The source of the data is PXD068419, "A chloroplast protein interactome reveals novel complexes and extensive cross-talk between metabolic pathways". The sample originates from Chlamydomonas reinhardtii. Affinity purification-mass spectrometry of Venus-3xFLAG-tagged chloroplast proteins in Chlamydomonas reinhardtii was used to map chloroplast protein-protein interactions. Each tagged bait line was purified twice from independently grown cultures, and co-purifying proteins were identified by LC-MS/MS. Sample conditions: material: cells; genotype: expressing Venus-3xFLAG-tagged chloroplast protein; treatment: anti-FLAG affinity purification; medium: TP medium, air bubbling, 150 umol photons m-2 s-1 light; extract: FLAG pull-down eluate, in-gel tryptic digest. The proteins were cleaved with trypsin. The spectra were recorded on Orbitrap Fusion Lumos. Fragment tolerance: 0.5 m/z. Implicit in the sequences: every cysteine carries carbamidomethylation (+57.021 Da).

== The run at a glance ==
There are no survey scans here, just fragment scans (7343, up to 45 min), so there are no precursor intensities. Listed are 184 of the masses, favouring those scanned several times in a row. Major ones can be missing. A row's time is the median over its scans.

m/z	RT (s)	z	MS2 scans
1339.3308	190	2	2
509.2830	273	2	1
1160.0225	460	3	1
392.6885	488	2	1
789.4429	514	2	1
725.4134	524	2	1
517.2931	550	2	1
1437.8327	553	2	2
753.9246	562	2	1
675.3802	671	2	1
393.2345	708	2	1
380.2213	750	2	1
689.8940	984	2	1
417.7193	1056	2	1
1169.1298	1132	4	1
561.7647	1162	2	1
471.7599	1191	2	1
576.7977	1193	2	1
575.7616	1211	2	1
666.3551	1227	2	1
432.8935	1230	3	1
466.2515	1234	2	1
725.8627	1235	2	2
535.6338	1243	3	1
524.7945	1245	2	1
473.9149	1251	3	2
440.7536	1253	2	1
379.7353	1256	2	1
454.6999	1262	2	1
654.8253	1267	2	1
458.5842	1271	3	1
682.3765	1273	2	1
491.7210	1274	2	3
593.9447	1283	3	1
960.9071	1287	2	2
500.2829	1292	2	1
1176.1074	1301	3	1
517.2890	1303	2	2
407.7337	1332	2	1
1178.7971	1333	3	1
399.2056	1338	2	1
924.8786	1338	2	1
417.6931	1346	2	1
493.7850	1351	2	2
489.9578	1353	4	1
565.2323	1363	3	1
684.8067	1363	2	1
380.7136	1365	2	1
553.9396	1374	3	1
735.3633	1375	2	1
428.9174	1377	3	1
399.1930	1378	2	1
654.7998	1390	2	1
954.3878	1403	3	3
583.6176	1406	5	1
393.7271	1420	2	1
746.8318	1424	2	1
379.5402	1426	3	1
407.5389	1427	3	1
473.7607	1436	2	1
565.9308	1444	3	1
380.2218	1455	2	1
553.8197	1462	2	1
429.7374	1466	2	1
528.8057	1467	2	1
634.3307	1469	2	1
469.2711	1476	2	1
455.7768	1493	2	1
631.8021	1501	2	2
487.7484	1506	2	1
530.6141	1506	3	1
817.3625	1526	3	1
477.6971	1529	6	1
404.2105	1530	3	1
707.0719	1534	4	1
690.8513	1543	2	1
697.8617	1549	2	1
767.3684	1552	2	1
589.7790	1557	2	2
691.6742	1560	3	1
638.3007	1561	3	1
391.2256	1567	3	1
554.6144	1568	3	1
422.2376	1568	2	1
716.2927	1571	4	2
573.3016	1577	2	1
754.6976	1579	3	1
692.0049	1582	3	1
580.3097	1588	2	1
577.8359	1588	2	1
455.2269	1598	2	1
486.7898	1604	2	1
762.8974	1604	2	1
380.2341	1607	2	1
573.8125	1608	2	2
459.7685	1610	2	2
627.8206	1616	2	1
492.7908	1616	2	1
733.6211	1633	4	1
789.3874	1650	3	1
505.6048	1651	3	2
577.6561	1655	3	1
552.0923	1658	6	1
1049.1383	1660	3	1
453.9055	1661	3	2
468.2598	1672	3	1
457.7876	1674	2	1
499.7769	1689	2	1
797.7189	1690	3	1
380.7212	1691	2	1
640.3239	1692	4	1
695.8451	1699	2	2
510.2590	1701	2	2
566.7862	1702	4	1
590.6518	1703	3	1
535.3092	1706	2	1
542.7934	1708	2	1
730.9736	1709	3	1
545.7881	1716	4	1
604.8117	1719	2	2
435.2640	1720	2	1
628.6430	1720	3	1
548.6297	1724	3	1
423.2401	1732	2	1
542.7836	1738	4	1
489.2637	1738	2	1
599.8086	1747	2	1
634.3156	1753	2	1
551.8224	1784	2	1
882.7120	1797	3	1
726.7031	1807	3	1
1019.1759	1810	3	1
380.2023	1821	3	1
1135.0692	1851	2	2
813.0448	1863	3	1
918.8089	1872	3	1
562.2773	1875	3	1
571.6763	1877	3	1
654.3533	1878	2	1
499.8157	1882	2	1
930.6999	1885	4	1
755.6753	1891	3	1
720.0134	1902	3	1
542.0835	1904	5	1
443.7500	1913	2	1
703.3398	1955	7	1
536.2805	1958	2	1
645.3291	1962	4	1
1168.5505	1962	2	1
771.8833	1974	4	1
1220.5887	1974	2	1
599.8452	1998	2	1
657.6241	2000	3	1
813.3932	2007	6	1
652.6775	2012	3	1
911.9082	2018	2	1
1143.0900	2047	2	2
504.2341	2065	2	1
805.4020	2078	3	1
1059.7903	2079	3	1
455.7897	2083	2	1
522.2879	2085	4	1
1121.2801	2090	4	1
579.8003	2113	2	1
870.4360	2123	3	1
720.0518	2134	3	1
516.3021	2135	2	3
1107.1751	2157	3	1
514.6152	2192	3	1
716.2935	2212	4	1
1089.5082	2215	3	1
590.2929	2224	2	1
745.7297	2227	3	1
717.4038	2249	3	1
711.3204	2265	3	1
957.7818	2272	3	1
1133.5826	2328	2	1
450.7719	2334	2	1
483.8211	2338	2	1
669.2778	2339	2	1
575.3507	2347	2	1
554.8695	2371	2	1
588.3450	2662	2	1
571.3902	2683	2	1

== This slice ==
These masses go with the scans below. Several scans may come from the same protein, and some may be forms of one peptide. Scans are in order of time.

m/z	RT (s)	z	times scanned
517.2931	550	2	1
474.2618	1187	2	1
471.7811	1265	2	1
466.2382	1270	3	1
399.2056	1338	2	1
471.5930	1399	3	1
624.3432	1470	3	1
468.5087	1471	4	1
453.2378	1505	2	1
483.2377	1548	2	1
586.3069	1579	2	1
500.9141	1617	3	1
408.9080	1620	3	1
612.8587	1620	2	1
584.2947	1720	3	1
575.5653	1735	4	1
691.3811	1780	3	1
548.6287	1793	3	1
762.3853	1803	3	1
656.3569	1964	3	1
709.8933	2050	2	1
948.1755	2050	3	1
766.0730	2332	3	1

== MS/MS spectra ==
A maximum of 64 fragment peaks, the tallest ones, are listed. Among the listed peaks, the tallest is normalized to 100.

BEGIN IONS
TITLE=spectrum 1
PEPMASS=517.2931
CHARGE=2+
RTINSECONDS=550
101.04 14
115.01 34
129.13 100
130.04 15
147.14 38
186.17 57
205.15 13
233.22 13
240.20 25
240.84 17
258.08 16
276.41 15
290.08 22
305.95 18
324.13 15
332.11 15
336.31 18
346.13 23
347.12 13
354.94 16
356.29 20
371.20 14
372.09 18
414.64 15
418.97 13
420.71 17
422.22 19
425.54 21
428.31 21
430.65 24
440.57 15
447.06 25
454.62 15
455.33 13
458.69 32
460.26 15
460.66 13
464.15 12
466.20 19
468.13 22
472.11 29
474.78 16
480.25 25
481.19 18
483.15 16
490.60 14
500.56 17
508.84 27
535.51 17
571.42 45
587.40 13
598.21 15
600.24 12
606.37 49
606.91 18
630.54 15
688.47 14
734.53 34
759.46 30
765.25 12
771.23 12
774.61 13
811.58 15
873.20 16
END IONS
First choice: GGGKKPYAQK
Probability: 0.95
Source protein: Large ribosomal subunit protein uL4c (CHLRE_11g479500v5, Q84U22)
Fragment matches: b2 (115.01) | y1-H2O (129.13) | y1 (147.14) | y3 (346.13) | b5 (428.31) | y8^2 (460.26) | y5 (606.37) | b7 (688.47) | y6 (734.53) | b8 (759.46)

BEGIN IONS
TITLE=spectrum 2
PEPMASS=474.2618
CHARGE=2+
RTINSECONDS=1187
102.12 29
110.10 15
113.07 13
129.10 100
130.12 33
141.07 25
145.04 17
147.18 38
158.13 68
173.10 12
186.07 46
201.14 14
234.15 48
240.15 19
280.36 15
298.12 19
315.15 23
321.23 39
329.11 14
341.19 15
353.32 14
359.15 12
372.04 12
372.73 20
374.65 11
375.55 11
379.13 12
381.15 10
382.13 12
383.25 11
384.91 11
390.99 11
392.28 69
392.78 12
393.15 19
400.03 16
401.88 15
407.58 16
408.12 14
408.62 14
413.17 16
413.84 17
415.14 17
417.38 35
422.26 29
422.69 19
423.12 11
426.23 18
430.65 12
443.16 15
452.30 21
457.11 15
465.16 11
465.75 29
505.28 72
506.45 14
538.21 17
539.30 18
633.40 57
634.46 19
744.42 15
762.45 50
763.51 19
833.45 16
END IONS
First choice: NAEKLASSK
Probability: 0.99
Source protein: Large ribosomal subunit protein bL28c (CHLRE_06g265800v5, A8HWS8)
Fragment matches: y1-H2O (129.10) | y1 (147.18) | a2 (158.13) | b2 (186.07) | y2 (234.15) | b3-NH3 (298.12) | b3 (315.15) | y3 (321.23) | y4 (392.28) | y8^2 (417.38) | b4-NH3 (426.23) | b4 (443.16) | y5 (505.28) | y5 M+1 (506.45) | b5-H2O (538.21) | b5-NH3 (539.30) | y6 (633.40) | y6 M+1 (634.46) | y7-H2O (744.42) | y7 (762.45) | y7 M+1 (763.51) | y8 (833.45)

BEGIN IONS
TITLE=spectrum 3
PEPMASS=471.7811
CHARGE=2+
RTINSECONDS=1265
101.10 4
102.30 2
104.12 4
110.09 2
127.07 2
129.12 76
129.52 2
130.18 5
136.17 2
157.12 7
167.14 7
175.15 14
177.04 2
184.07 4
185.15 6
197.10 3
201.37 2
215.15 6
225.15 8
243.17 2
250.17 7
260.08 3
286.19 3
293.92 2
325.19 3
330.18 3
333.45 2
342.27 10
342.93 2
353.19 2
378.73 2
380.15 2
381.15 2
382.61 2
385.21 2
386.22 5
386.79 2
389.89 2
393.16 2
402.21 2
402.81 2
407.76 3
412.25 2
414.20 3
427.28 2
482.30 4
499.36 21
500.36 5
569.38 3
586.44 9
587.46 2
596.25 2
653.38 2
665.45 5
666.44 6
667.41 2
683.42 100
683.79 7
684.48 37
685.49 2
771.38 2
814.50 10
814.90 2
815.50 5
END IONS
First choice: KMPSPVKR
Probability: 0.95
Source protein: Uncharacterized protein (CHLRE_12g494750v5, A8JDN4)
Fragment matches: a1 (101.10) | imm M (104.12) | y1-H2O (157.12) | y1 (175.15) | b2-NH3 (243.17) | y4^2 (250.17) | b2 (260.08) | y2-NH3 (286.19) | y6^2 (342.27) | y7^2 (407.76) | y4-NH3 (482.30) | y4 (499.36) | y4 M+1 (500.36) | y5-NH3 (569.38) | y5 (586.44) | y5 M+1 (587.46) | y6-H2O (665.45) | y6-NH3 (666.44) | y6-NH3 M+1 (667.41) | y6 (683.42) | y7 (814.50)

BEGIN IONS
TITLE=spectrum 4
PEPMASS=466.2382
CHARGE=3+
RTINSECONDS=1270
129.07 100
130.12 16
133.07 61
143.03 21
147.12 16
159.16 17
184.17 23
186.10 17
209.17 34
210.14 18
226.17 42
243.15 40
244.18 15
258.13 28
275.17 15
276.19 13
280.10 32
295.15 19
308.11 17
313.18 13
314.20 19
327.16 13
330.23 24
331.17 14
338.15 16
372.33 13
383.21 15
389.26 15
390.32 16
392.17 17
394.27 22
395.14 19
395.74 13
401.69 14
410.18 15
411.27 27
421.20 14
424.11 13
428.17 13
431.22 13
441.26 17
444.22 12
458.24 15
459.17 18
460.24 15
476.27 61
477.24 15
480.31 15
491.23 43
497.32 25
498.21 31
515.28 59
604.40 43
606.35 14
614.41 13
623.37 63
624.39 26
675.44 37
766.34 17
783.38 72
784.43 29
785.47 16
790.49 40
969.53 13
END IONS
First choice: NKANSVCFSNKK
Probability: 0.99
Source protein: Large ribosomal subunit protein bL28c (CHLRE_06g265800v5, A8HWS8)
Fragment matches: y1-H2O (129.07) | y1 (147.12) | b2-NH3 (226.17) | b2 (243.15) | b5^2 or y2-NH3 (258.13) | y2 (275.17) | y7^3 (295.15) | b3 (314.20) | y3 (389.26) | y6^2 (392.17) | b4-H2O (410.18) | b4 (428.17) | y4-H2O (458.24) | y4 (476.27) | y4 M+1 (477.24) | b5-NH3 (498.21) | b5 (515.28) | y5-NH3 (606.35) | b6 (614.41) | y5 (623.37) | y5 M+1 (624.39) | y6-NH3 (766.34) | y6 (783.38) | y6 M+1 (784.43) | y8 (969.53)

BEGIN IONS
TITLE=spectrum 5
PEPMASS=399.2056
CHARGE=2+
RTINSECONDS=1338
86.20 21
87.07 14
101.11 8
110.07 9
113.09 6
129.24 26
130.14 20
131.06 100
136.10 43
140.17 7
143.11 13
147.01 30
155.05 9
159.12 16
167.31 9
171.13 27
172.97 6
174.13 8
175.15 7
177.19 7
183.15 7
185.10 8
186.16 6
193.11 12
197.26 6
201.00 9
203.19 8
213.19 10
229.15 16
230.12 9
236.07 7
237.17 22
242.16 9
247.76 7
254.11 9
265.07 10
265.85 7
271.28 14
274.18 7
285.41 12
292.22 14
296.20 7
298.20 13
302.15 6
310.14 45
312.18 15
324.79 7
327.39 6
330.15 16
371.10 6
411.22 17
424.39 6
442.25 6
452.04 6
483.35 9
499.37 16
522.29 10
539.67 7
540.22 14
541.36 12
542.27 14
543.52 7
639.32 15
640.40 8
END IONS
First choice: SAVETYK
Probability: 0.95
Source protein: Histone H2B.3 (P54346) (or a close relative)
Fragment matches: a2 (131.06) | imm Y (136.10) | y1 (147.01) | b2 (159.12) | y2 (310.14) | y3 (411.22) | y4 (540.22) | y5 (639.32) | y5 M+1 (640.40)

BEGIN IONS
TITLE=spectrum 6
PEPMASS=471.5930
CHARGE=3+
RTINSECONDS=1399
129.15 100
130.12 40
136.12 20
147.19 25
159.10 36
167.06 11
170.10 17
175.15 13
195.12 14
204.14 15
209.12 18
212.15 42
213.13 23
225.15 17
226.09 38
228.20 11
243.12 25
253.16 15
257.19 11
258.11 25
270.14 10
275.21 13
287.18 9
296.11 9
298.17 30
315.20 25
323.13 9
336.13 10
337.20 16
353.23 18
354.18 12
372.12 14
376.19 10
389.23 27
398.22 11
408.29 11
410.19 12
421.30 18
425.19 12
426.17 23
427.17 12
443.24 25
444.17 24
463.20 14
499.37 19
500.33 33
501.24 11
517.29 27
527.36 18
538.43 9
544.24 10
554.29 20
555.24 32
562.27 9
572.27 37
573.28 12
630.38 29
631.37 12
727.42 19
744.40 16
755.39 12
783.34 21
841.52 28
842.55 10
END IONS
First choice: KWQEPNLQNKK
Probability: 0.99
Source protein: Large ribosomal subunit protein bL28c (CHLRE_06g265800v5, A8HWS8)
Fragment matches: y1-H2O (129.15) | y1 (147.19) | imm W (159.10) | y2-H2O (257.19) | y2 (275.21) | b2-NH3 (298.17) | b2 (315.20) | y3 (389.23) | y7^2 (421.30) | b3-H2O (425.19) | b3-NH3 (426.17) | b3 (443.24) | y4 (517.29) | a4 (544.24) | b4-H2O (554.29) | b4-NH3 (555.24) | b4 (572.27) | b4 M+1 (573.28) | y5 (630.38) | y5 M+1 (631.37) | y6 (744.40) | b6 (783.34) | y7 (841.52) | y7 M+1 (842.55)

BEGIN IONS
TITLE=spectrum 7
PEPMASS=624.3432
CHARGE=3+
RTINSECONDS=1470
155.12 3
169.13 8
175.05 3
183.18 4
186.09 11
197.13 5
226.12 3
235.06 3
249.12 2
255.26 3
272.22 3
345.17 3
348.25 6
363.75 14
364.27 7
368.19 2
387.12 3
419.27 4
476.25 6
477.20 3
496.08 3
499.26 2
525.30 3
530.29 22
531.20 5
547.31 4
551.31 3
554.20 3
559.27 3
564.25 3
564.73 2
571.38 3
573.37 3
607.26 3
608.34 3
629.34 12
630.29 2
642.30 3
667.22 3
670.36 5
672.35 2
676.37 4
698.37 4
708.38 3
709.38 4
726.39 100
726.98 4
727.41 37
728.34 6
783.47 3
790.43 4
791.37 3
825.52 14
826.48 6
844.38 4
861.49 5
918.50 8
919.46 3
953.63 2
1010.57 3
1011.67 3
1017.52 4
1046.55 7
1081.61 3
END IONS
First choice: KAYLAENAGKVPVGSNPR
Probability: 0.99
Source protein: Large ribosomal subunit protein bL28c (CHLRE_06g265800v5, A8HWS8)
Fragment matches: y1 (175.05) | y2 (272.22) | b3-H2O (345.17) | y7^2 (363.75) | y3-H2O (368.19) | b4 (476.25) | y5 (530.29) | y5 M+1 (531.20) | b5 (547.31) | b11^2 (573.37) | y6 (629.34) | y6 M+1 (630.29) | b6 (676.37) | y14^2 (698.37) | y7-H2O (708.38) | y7-NH3 (709.38) | y7 (726.39) | b7 (790.43) | y8 (825.52) | y8 M+1 (826.48) | b8 (861.49) | b9 (918.50) | b9 M+1 (919.46) | y9 (953.63) | y10 (1010.57) | b10 (1046.55) | y11 (1081.61)

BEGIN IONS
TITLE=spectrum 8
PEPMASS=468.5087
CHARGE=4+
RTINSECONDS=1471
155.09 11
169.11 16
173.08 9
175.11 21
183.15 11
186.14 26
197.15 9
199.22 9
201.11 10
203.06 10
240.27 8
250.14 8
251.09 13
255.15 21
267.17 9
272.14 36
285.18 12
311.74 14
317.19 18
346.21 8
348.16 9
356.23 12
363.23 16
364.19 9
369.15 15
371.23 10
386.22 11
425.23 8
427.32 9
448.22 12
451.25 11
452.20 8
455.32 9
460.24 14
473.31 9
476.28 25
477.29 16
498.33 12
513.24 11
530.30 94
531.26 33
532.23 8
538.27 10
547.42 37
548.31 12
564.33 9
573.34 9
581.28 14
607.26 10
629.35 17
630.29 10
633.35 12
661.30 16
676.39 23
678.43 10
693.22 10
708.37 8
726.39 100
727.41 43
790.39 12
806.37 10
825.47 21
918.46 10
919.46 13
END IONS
The same neutral mass as scan 7, in a different charge state and at about the same time. The peaks in common include scan 7's b9, b11^2, y1, y2, y5, y6, y7 and y8.
First choice: KAYLAENAGKVPVGSNPR
Probability: 0.99
Source protein: Large ribosomal subunit protein bL28c (CHLRE_06g265800v5, A8HWS8)
Fragment matches: y1 (175.11) | b2-NH3 (183.15) | y2-NH3 (255.15) | y2 (272.14) | b3-NH3 (346.21) | b3 (363.23) | y3 (386.22) | y4 (473.31) | b4 (476.28) | y5-NH3 (513.24) | y5 (530.30) | y5 M+1 (531.26) | b5 (547.42) | b5 M+1 (548.31) | b11^2 (573.34) | y6 (629.35) | b6 (676.39) | y7-H2O (708.37) | y7 (726.39) | y7 M+1 (727.41) | b7 (790.39) | y8 (825.47) | b9 (918.46)

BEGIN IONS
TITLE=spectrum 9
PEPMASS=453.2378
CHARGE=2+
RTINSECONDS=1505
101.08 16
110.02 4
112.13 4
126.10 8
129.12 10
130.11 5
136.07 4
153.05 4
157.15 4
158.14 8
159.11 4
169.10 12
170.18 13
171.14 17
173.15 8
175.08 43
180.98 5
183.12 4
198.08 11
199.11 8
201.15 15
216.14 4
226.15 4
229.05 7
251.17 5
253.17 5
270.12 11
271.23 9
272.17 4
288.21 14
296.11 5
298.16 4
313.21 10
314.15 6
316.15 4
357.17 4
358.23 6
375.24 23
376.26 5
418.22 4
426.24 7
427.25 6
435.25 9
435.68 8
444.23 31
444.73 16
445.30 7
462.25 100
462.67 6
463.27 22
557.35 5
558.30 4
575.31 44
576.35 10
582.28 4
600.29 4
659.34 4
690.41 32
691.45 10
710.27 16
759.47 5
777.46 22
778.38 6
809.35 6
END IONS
First choice: QSDLSSLR
Probability: 0.99
Source protein: Acetyl-coenzyme A synthetase (CHLRE_07g353450v5, A8JFR9)
Fragment matches: a1 (101.08) | y1-H2O (157.15) | y1-NH3 (158.14) | y1 (175.08) | b2-H2O (198.08) | b2 (216.14) | y2-H2O (270.12) | y2 (288.21) | b3-H2O (313.21) | y3-NH3 (358.23) | y3 (375.24) | y3 M+1 (376.26) | b4-H2O (426.24) | y4 (462.25) | y5-H2O (557.35) | y5 (575.31) | y5 M+1 (576.35) | b6-H2O (600.29) | y6 (690.41) | y6 M+1 (691.45) | y7-H2O (759.47) | y7 (777.46) | y7 M+1 (778.38)

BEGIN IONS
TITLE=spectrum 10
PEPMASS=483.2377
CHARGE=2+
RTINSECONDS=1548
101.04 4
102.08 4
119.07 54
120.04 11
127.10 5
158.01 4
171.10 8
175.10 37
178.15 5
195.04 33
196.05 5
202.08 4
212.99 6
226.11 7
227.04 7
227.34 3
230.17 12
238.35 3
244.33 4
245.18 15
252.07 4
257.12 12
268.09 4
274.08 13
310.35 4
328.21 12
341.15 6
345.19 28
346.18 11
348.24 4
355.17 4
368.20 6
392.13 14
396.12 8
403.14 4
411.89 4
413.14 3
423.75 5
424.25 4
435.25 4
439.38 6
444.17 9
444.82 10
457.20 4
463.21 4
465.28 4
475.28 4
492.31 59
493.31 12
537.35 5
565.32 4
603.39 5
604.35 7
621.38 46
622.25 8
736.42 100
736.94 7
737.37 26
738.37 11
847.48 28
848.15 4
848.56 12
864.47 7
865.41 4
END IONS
First choice: TQDEFAVR
Probability: 0.99
Source protein: acetyl-CoA C-acyltransferase (CHLRE_17g723650v5, A8J6J6)
Fragment matches: y1 (175.10) | a2 (202.08) | b2 (230.17) | y2-NH3 (257.12) | y2 (274.08) | b3-NH3 or y3-NH3 (328.21) | b3 or y3 (345.19) | b4-NH3 (457.20) | y4-NH3 (475.28) | y4 (492.31) | y4 M+1 (493.31) | y5 (621.38) | y5 M+1 (622.25) | y6 (736.42) | y7-NH3 (847.48) | y7 (864.47) | y7 M+1 (865.41)

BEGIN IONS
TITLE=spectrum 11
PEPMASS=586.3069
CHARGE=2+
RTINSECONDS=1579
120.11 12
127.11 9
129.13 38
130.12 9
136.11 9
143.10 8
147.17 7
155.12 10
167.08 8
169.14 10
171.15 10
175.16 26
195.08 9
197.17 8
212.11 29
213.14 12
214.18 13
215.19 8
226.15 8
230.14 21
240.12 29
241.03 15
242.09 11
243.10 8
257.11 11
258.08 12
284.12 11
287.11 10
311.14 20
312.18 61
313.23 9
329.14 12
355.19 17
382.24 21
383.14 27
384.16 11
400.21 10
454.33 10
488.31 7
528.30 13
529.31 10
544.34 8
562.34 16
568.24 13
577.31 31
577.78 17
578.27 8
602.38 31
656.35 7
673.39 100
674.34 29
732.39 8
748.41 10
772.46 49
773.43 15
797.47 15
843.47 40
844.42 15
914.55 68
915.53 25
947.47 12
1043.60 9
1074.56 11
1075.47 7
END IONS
First choice: QEAAVANALER
Probability: 0.99
Source protein: Uncharacterized protein (CHLRE_12g497350v5, A0A2K3D3G3)
Fragment matches: y1 (175.16) | a2 (230.14) | b2-H2O (240.12) | b2 (258.08) | b3-H2O (311.14) | b3-NH3 (312.18) | b3 (329.14) | b4-H2O (382.24) | b4-NH3 (383.14) | b4 (400.21) | y4 (488.31) | p-H2O^2 (577.31) | y5 (602.38) | y6 (673.39) | y6 M+1 (674.34) | y7 (772.46) | y7 M+1 (773.43) | y8 (843.47) | y8 M+1 (844.42) | y9 (914.55) | y9 M+1 (915.53) | y10 (1043.60)

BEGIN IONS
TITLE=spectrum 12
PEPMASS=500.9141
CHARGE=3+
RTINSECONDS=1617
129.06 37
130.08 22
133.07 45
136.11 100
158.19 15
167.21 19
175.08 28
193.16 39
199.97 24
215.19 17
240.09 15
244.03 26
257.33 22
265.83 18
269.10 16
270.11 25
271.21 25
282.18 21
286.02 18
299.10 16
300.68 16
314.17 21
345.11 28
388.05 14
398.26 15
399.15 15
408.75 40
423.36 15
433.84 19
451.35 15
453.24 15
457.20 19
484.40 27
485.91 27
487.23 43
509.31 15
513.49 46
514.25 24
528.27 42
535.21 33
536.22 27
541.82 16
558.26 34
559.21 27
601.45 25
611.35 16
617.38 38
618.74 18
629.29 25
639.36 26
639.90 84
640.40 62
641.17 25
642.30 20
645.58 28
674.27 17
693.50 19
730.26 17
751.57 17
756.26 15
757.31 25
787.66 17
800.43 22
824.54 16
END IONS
First choice: AAGVVDEDDAAALQR
Probability: 0.99
Source protein: Uncharacterized protein (CHLRE_12g497350v5, A0A2K3D3G3)
Fragment matches: y1 (175.08) | b3 (199.97) | b4 (299.10) | b5 or y3-H2O (398.26) | y4 (487.23) | y5 (558.26) | y6-H2O (611.35) | y6 (629.29) | b8 (757.31)

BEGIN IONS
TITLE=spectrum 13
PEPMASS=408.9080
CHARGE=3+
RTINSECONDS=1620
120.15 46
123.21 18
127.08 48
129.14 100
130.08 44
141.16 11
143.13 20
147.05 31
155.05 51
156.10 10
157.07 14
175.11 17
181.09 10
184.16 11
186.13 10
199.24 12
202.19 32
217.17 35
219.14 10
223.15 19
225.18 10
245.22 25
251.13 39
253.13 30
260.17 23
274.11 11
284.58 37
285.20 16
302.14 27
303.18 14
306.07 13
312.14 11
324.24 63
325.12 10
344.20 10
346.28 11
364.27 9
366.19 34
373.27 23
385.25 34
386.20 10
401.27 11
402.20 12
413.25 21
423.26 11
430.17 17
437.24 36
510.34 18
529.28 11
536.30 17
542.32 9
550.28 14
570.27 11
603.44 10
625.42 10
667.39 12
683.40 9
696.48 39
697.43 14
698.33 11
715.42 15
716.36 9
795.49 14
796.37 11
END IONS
First choice: KGPFVADHLLK
Probability: 0.99
Source protein: Small ribosomal subunit protein uS19c (rps19, P59776)
Fragment matches: imm F (120.15) | y1-H2O (129.14) | y1 (147.05) | b2 (186.13) | y2 (260.17) | y10^3 (366.19) | y3 (373.27) | b4-NH3 (413.25) | b4 (430.17) | y4 (510.34) | b5 (529.28) | y5 (625.42) | y6 (696.48) | y6 M+1 (697.43) | b7 (715.42) | y7 (795.49)

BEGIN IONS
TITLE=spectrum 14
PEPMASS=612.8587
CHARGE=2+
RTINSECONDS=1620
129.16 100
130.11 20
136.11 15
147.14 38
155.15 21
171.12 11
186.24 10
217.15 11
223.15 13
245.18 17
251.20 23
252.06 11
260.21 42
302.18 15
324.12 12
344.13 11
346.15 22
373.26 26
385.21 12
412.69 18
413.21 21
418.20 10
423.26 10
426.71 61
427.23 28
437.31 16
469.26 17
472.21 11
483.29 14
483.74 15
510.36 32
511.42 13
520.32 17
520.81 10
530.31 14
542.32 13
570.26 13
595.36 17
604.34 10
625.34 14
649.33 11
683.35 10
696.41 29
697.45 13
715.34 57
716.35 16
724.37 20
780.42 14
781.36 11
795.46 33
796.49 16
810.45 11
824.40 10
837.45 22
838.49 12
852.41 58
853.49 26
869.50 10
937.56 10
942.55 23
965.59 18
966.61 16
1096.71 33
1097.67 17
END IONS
Same neutral mass as scan 13, at another charge and at about the same time. The peaks in common include scan 13's b7, y1, y2, y3, y4, y5, y6 and y7.
First choice: KGPFVADHLLK
Probability: 0.99
Source protein: Small ribosomal subunit protein uS19c (rps19, P59776)
Fragment matches: y1-H2O (129.16) | y1 (147.14) | b2 (186.24) | y2 (260.21) | y3 (373.26) | b4-NH3 (413.21) | b8^2 (426.71) | y4 (510.36) | y4 M+1 (511.42) | y9^2 (520.32) | y5 (625.34) | y6 (696.41) | y6 M+1 (697.45) | b7 (715.34) | b7 M+1 (716.35) | y7 (795.46) | y7 M+1 (796.49) | a8 (824.40) | b8 (852.41) | b8 M+1 (853.49) | a9 (937.56) | y8 (942.55) | b9 (965.59) | y10 (1096.71) | y10 M+1 (1097.67)

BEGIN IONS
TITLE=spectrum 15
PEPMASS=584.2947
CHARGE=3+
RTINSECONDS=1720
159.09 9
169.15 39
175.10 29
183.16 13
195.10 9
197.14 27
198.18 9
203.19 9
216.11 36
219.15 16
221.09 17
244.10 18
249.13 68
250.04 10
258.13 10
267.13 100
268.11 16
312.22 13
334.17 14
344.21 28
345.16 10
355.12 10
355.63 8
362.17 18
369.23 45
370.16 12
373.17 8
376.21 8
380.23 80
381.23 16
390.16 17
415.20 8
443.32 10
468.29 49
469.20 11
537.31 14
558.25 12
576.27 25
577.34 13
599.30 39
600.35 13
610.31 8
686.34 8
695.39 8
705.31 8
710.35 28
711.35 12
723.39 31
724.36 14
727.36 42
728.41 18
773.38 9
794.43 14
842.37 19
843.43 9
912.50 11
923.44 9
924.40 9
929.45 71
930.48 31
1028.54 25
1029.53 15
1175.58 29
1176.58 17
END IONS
First choice: EHIPVFVSDQMVGHR
Probability: 0.99
Source protein: Small ribosomal subunit protein uS19c (rps19, P59776)
Fragment matches: y1 (175.10) | b2-H2O (249.13) | b2 (267.13) | y2 (312.22) | b3-H2O or b6^2 (362.17) | y3 (369.23) | y3 M+1 (370.16) | b3 (380.23) | b3 M+1 (381.23) | y4 (468.29) | y4 M+1 (469.20) | b5-H2O (558.25) | b5 (576.27) | y5 (599.30) | y5 M+1 (600.35) | y12^2 (686.34) | a6 (695.39) | b6-H2O (705.31) | y6-NH3 (710.35) | y6-NH3 M+1 (711.35) | b6 (723.39) | b6 M+1 (724.36) | y6 (727.36) | y6 M+1 (728.41) | y7 (842.37) | y7 M+1 (843.43) | y8 (929.45) | y8 M+1 (930.48) | y9 (1028.54) | y9 M+1 (1029.53) | y10 (1175.58) | y10 M+1 (1176.58)

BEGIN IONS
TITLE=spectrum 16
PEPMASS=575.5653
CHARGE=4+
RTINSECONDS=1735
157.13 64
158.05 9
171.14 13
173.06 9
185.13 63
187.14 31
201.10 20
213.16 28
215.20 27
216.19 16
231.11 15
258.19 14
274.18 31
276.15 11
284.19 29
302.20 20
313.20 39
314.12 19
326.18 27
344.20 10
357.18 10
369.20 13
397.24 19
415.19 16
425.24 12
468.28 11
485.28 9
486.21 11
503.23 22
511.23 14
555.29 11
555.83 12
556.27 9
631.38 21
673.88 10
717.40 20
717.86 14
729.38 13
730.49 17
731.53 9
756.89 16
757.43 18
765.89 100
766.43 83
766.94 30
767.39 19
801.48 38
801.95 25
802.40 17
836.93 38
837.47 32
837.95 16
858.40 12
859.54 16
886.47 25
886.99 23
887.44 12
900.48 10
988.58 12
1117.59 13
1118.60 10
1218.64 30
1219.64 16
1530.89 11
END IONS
First choice: LAETLVAAPSKTEEEVKNLEK
Probability: 0.99
Source protein: Uncharacterized protein (CHLRE_12g494750v5, A8JDN4)
Fragment matches: a2 (157.13) | b2 (185.13) | y2-H2O (258.19) | y2 (276.15) | b4-H2O (397.24) | b4 (415.19) | b10-H2O^2 (468.28) | y4-H2O (485.28) | y4-NH3 (486.21) | y4 (503.23) | y13^3 or b5-NH3 (511.23) | y5 (631.38) | y11^2 (673.88) | y12^2 (717.40) | y6 (730.49) | y6 M+1 (731.53) | y13-H2O^2 (756.89) | y13^2 (765.89) | y14^2 (801.48) | y15^2 (836.93) | y7 (859.54) | y16^2 (886.47) | y8 (988.58) | y9 (1117.59) | y9 M+1 (1118.60) | y10 (1218.64) | y10 M+1 (1219.64) | y13 (1530.89)

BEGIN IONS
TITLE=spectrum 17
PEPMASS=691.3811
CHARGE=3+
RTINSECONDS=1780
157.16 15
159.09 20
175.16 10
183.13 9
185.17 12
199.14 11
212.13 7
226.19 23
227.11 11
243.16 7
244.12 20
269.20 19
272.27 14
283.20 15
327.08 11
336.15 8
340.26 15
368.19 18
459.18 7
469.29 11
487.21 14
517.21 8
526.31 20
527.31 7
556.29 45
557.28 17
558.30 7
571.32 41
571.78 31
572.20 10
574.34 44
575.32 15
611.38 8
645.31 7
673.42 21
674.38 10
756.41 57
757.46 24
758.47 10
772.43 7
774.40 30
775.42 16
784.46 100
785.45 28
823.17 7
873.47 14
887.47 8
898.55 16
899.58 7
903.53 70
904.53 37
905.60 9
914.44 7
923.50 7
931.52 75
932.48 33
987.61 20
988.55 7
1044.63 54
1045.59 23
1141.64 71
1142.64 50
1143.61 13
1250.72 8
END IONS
First choice: RGSSVSPLFPGGGVTFGPKPK
Probability: 0.99
Source protein: Large ribosomal subunit protein uL4c (CHLRE_11g479500v5, Q84U22)
Fragment matches: y2-H2O (226.19) | y2 or b5^2 (244.12) | b3-H2O (283.20) | b7^2 (336.15) | y4 (469.29) | b5 (487.21) | y5 (526.31) | y5 M+1 (527.31) | b6-H2O (556.29) | y12^2 (571.32) | b6 (574.34) | b6 M+1 (575.32) | y13^2 (645.31) | y6 (673.42) | y6 M+1 (674.38) | y7 (774.40) | y7 M+1 (775.42) | b8 (784.46) | b8 M+1 (785.45) | y8 (873.47) | a9 (903.53) | b9-NH3 (914.44) | b9 (931.52) | b9 M+1 (932.48) | y10 (987.61) | y10 M+1 (988.55) | y11 (1044.63) | y11 M+1 (1045.59) | y12 (1141.64)

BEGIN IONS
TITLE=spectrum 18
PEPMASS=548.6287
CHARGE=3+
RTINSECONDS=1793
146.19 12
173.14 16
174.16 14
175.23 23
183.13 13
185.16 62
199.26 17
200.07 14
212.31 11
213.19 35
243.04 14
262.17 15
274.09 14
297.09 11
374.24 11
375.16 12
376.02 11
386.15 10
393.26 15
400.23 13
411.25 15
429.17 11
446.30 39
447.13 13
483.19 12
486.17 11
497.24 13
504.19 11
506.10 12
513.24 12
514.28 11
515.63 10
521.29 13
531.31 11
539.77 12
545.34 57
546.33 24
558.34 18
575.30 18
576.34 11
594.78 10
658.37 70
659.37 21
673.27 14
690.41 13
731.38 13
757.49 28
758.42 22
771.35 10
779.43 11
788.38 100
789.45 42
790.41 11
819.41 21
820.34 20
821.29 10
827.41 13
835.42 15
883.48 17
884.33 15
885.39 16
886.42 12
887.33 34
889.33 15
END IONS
First choice: RNTADDDVVIVASLR
Probability: 0.99
Source protein: acetyl-CoA C-acyltransferase (CHLRE_17g723650v5, A8J6J6)
Fragment matches: y1 (175.23) | y3 (375.16) | y8^2 or y4-NH3 (429.17) | y4 (446.30) | y4 M+1 (447.13) | y5 (545.34) | y5 M+1 (546.33) | b5 (558.34) | y6 (658.37) | y6 M+1 (659.37) | b6 (673.27) | y7 (757.49) | b7 (788.38) | b7 M+1 (789.45) | b8 (887.33)

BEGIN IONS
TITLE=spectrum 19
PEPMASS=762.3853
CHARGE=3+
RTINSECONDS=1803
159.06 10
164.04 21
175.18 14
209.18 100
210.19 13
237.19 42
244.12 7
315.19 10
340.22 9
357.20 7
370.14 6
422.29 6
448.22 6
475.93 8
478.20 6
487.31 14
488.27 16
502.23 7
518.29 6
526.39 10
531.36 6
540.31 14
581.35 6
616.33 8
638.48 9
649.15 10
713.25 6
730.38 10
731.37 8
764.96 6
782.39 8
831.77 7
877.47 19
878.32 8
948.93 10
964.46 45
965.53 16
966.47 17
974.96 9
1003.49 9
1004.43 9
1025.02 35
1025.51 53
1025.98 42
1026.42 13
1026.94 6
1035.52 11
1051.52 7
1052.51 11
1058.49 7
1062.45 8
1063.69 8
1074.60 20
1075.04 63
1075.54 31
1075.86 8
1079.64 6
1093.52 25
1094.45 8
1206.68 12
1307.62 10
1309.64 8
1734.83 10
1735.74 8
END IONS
First choice: HVTGRPGSWTIESFNELQAR
Probability: 0.99
Source protein: Uncharacterized protein (CHLRE_06g264350v5, A8HWZ6)
Fragment matches: imm W (159.06) | y1 (175.18) | a2 (209.18) | b2 (237.19) | y4^2 (244.12) | y3-NH3 (357.20) | y4 (487.31) | b10-H2O^2 (531.36) | b10^2 (540.31) | y5 (616.33) | y6 (730.38) | y7 (877.47) | y7 M+1 (878.32) | y8 (964.46) | y8 M+1 (965.53) | y17^2 (974.96) | y18^2 (1025.51) | a10 (1051.52) | b10-NH3 (1062.45) | y19^2 (1075.04) | y9-H2O (1075.54) | b10 (1079.64) | y9 (1093.52) | y9 M+1 (1094.45) | y10 (1206.68) | y11 (1307.62) | y15 (1734.83) | y15 M+1 (1735.74)

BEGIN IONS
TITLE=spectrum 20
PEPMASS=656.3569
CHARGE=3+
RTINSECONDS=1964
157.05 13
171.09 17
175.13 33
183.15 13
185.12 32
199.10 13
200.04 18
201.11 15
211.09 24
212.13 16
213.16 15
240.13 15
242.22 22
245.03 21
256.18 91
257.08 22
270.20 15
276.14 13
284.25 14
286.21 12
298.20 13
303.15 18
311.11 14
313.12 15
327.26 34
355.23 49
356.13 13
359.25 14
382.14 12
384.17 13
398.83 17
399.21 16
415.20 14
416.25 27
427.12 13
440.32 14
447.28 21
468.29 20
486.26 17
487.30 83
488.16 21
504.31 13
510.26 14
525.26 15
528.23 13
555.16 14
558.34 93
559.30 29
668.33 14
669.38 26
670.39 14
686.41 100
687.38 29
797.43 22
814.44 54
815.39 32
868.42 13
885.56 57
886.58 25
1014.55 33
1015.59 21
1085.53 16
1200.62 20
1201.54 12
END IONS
First choice: AALVLGLEDAEAQQAALQR
Probability: 0.99
Source protein: Uncharacterized protein (CHLRE_12g497350v5, A0A2K3D3G3)
Fragment matches: y1 (175.13) | b3 (256.18) | y2 (303.15) | a4 (327.26) | b4 (355.23) | b4 M+1 (356.13) | y3-NH3 (399.21) | y3 (416.25) | a5 (440.32) | b5 (468.29) | y4 (487.30) | y4 M+1 (488.16) | b6 (525.26) | y5 (558.34) | y5 M+1 (559.30) | y6-NH3 (669.38) | y6-NH3 M+1 (670.39) | y6 (686.41) | y6 M+1 (687.38) | y7-NH3 (797.43) | y7 (814.44) | y7 M+1 (815.39) | y8-NH3 (868.42) | y8 (885.56) | y8 M+1 (886.58) | y9 (1014.55) | y9 M+1 (1015.59) | y10 (1085.53) | y11 (1200.62) | y11 M+1 (1201.54)

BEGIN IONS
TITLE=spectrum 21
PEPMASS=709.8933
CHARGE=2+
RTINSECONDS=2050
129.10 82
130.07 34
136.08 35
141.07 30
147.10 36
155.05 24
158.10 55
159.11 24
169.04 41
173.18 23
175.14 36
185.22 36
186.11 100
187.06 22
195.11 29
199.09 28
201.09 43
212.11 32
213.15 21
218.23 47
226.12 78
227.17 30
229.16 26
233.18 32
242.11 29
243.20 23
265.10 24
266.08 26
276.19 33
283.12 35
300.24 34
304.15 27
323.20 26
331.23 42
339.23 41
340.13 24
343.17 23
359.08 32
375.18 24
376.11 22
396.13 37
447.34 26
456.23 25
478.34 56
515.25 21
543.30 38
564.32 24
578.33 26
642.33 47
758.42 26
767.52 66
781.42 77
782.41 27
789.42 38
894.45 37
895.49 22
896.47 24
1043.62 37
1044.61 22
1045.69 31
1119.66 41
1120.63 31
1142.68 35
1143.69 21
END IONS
First choice: NANPQLGFVFLAK
Probability: 0.99
Source protein: Uncharacterized protein (CHLRE_12g497350v5, A0A2K3D3G3)
Fragment matches: y1-H2O (129.10) | y1 (147.10) | a2 (158.10) | b2-NH3 (169.04) | b2 (186.11) | y2 (218.23) | b3-NH3 (283.12) | b3 (300.24) | y3 (331.23) | y4 (478.34) | y7 (781.42) | y7 M+1 (782.41) | y8 (894.45) | y8 M+1 (895.49) | y10 (1119.66) | y10 M+1 (1120.63)

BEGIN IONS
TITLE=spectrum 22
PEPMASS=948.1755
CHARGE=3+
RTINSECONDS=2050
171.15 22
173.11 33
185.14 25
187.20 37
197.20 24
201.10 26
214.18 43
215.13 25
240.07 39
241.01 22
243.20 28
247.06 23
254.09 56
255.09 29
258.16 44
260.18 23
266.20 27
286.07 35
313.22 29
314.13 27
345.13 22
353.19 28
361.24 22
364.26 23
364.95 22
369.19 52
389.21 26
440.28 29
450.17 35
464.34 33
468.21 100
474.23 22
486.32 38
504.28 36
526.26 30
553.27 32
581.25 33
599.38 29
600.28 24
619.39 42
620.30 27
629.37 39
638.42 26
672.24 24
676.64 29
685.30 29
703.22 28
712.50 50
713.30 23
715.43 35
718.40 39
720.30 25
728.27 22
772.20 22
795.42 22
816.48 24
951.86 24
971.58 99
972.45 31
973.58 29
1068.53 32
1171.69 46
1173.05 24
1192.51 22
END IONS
First choice: KIASGEEKELGDISTLAEPGVVDMLIK
Probability: 0.90
Source protein: Acetyl-coenzyme A synthetase (CHLRE_07g353450v5, A8JFR9)
Fragment matches: y3^2 (187.20) | b4^2 (201.10) | a2 (214.18) | y2-NH3 (243.20) | y2 (260.18) | b3 (313.22) | b5-NH3 (440.28) | y4-H2O or y9^2 (486.32) | y4 (504.28) | y5 (619.39) | b12^2 (629.37) | b7 (715.43) | y6 (718.40) | y9 (971.58) | b10-NH3 (1068.53) | y11 (1171.69)

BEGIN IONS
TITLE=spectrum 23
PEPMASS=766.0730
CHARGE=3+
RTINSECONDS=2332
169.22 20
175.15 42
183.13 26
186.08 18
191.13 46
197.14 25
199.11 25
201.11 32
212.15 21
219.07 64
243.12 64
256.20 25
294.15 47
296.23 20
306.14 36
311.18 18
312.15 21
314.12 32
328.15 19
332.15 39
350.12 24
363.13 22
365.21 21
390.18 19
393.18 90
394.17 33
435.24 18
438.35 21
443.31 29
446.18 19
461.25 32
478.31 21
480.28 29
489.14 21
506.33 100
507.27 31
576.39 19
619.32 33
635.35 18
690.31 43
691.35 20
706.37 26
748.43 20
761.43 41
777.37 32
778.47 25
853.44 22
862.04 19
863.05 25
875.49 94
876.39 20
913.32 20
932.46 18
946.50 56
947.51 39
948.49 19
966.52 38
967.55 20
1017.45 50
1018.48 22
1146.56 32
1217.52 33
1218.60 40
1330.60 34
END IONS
First choice: SMLELPPVVLAEAANAALAEMR
Probability: 0.99
Source protein: Uncharacterized protein (CHLRE_12g497350v5, A0A2K3D3G3)
Fragment matches: y1 (175.15) | a2 (191.13) | b2-H2O (201.11) | b2 (219.07) | y2 (306.14) | b3-H2O (314.12) | b3 (332.15) | y3 (435.24) | y8^2 (438.35) | b4 (461.25) | y4-NH3 (489.14) | y4 (506.33) | y4 M+1 (507.27) | y5 (619.32) | y6 (690.31) | y6 M+1 (691.35) | y14-H2O^2 (706.37) | y7 (761.43) | y17-NH3^2 or y17-H2O^2 (853.44) | y17^2 (862.04) | y8 (875.49) | y8 M+1 (876.39) | y9 (946.50) | y9 M+1 (947.51) | b9 (966.52) | b9 M+1 (967.55) | y10 (1017.45) | y10 M+1 (1018.48) | y11 (1146.56) | y12 (1217.52) | y13 (1330.60)

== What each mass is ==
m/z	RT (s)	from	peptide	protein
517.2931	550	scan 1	GGGKKPYAQK	Large ribosomal subunit protein uL4c (Q84U22)
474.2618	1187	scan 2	NAEKLASSK	Large ribosomal subunit protein bL28c (A8HWS8)
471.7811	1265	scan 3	KMPSPVKR	Uncharacterized protein (A8JDN4)
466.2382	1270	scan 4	NKANSVCFSNKK	Large ribosomal subunit protein bL28c (A8HWS8)
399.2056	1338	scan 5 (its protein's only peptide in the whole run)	SAVETYK	Histone H2B.3 (P54346) (or a close relative) (rests on one peptide)
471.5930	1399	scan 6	KWQEPNLQNKK	Large ribosomal subunit protein bL28c (A8HWS8)
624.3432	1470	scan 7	KAYLAENAGKVPVGSNPR	Large ribosomal subunit protein bL28c (A8HWS8)
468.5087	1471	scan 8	KAYLAENAGKVPVGSNPR	Large ribosomal subunit protein bL28c (A8HWS8)
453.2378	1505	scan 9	QSDLSSLR	Acetyl-coenzyme A synthetase (A8JFR9)
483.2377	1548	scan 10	TQDEFAVR	acetyl-CoA C-acyltransferase (A8J6J6)
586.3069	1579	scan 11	QEAAVANALER	Uncharacterized protein (A0A2K3D3G3)
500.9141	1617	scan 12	AAGVVDEDDAAALQR	Uncharacterized protein (A0A2K3D3G3)
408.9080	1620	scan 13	KGPFVADHLLK	rps19
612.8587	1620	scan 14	KGPFVADHLLK	rps19
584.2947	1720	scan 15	EHIPVFVSDQMVGHR	rps19
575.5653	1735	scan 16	LAETLVAAPSKTEEEVKNLEK	Uncharacterized protein (A8JDN4)
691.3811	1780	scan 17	RGSSVSPLFPGGGVTFGPKPK	Large ribosomal subunit protein uL4c (Q84U22)
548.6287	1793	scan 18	RNTADDDVVIVASLR	acetyl-CoA C-acyltransferase (A8J6J6)
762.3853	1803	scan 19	HVTGRPGSWTIESFNELQAR	Uncharacterized protein (A8HWZ6)
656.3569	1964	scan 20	AALVLGLEDAEAQQAALQR	Uncharacterized protein (A0A2K3D3G3)
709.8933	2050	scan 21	NANPQLGFVFLAK	Uncharacterized protein (A0A2K3D3G3)
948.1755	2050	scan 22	KIASGEEKELGDISTLAEPGVVDMLIK	Acetyl-coenzyme A synthetase (A8JFR9)
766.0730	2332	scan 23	SMLELPPVVLAEAANAALAEMR	Uncharacterized protein (A0A2K3D3G3)

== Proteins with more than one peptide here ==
- Scans 1 and 17: 2 peptides of Large ribosomal subunit protein uL4c (CHLRE_11g479500v5, Q84U22). These scans cover residues 85-94 and 101-121 of its 243 residues.
- Scans 2, 4, 6, 7 and 8: 4 peptides of Large ribosomal subunit protein bL28c (CHLRE_06g265800v5, A8HWS8). These scans cover residues 45-56, 59-69, 120-137 and 141-149 of its 195 residues.
- Scans 3 and 16: 2 peptides of Uncharacterized protein (CHLRE_12g494750v5, A8JDN4). These scans cover residues 49-56 and 84-104 of its 166 residues.
- Scans 9 and 22: 2 peptides of Acetyl-coenzyme A synthetase (CHLRE_07g353450v5, A8JFR9). These scans cover residues 391-398 and 637-663 of its 667 residues.
- Scans 10 and 18: 2 peptides of acetyl-CoA C-acyltransferase (CHLRE_17g723650v5, A8J6J6). These scans cover residues 42-56 and 210-217 of its 461 residues.
- Scans 11, 12, 20, 21 and 23: 5 peptides of Uncharacterized protein (CHLRE_12g497350v5, A0A2K3D3G3). These scans cover residues 237-249, 1156-1166, 1275-1311 and 1481-1499 of its 1801 residues.
- Scans 13, 14 and 15: 2 peptides of Small ribosomal subunit protein uS19c (rps19, P59776). These scans cover residues 7-17 and 56-70 of its 92 residues.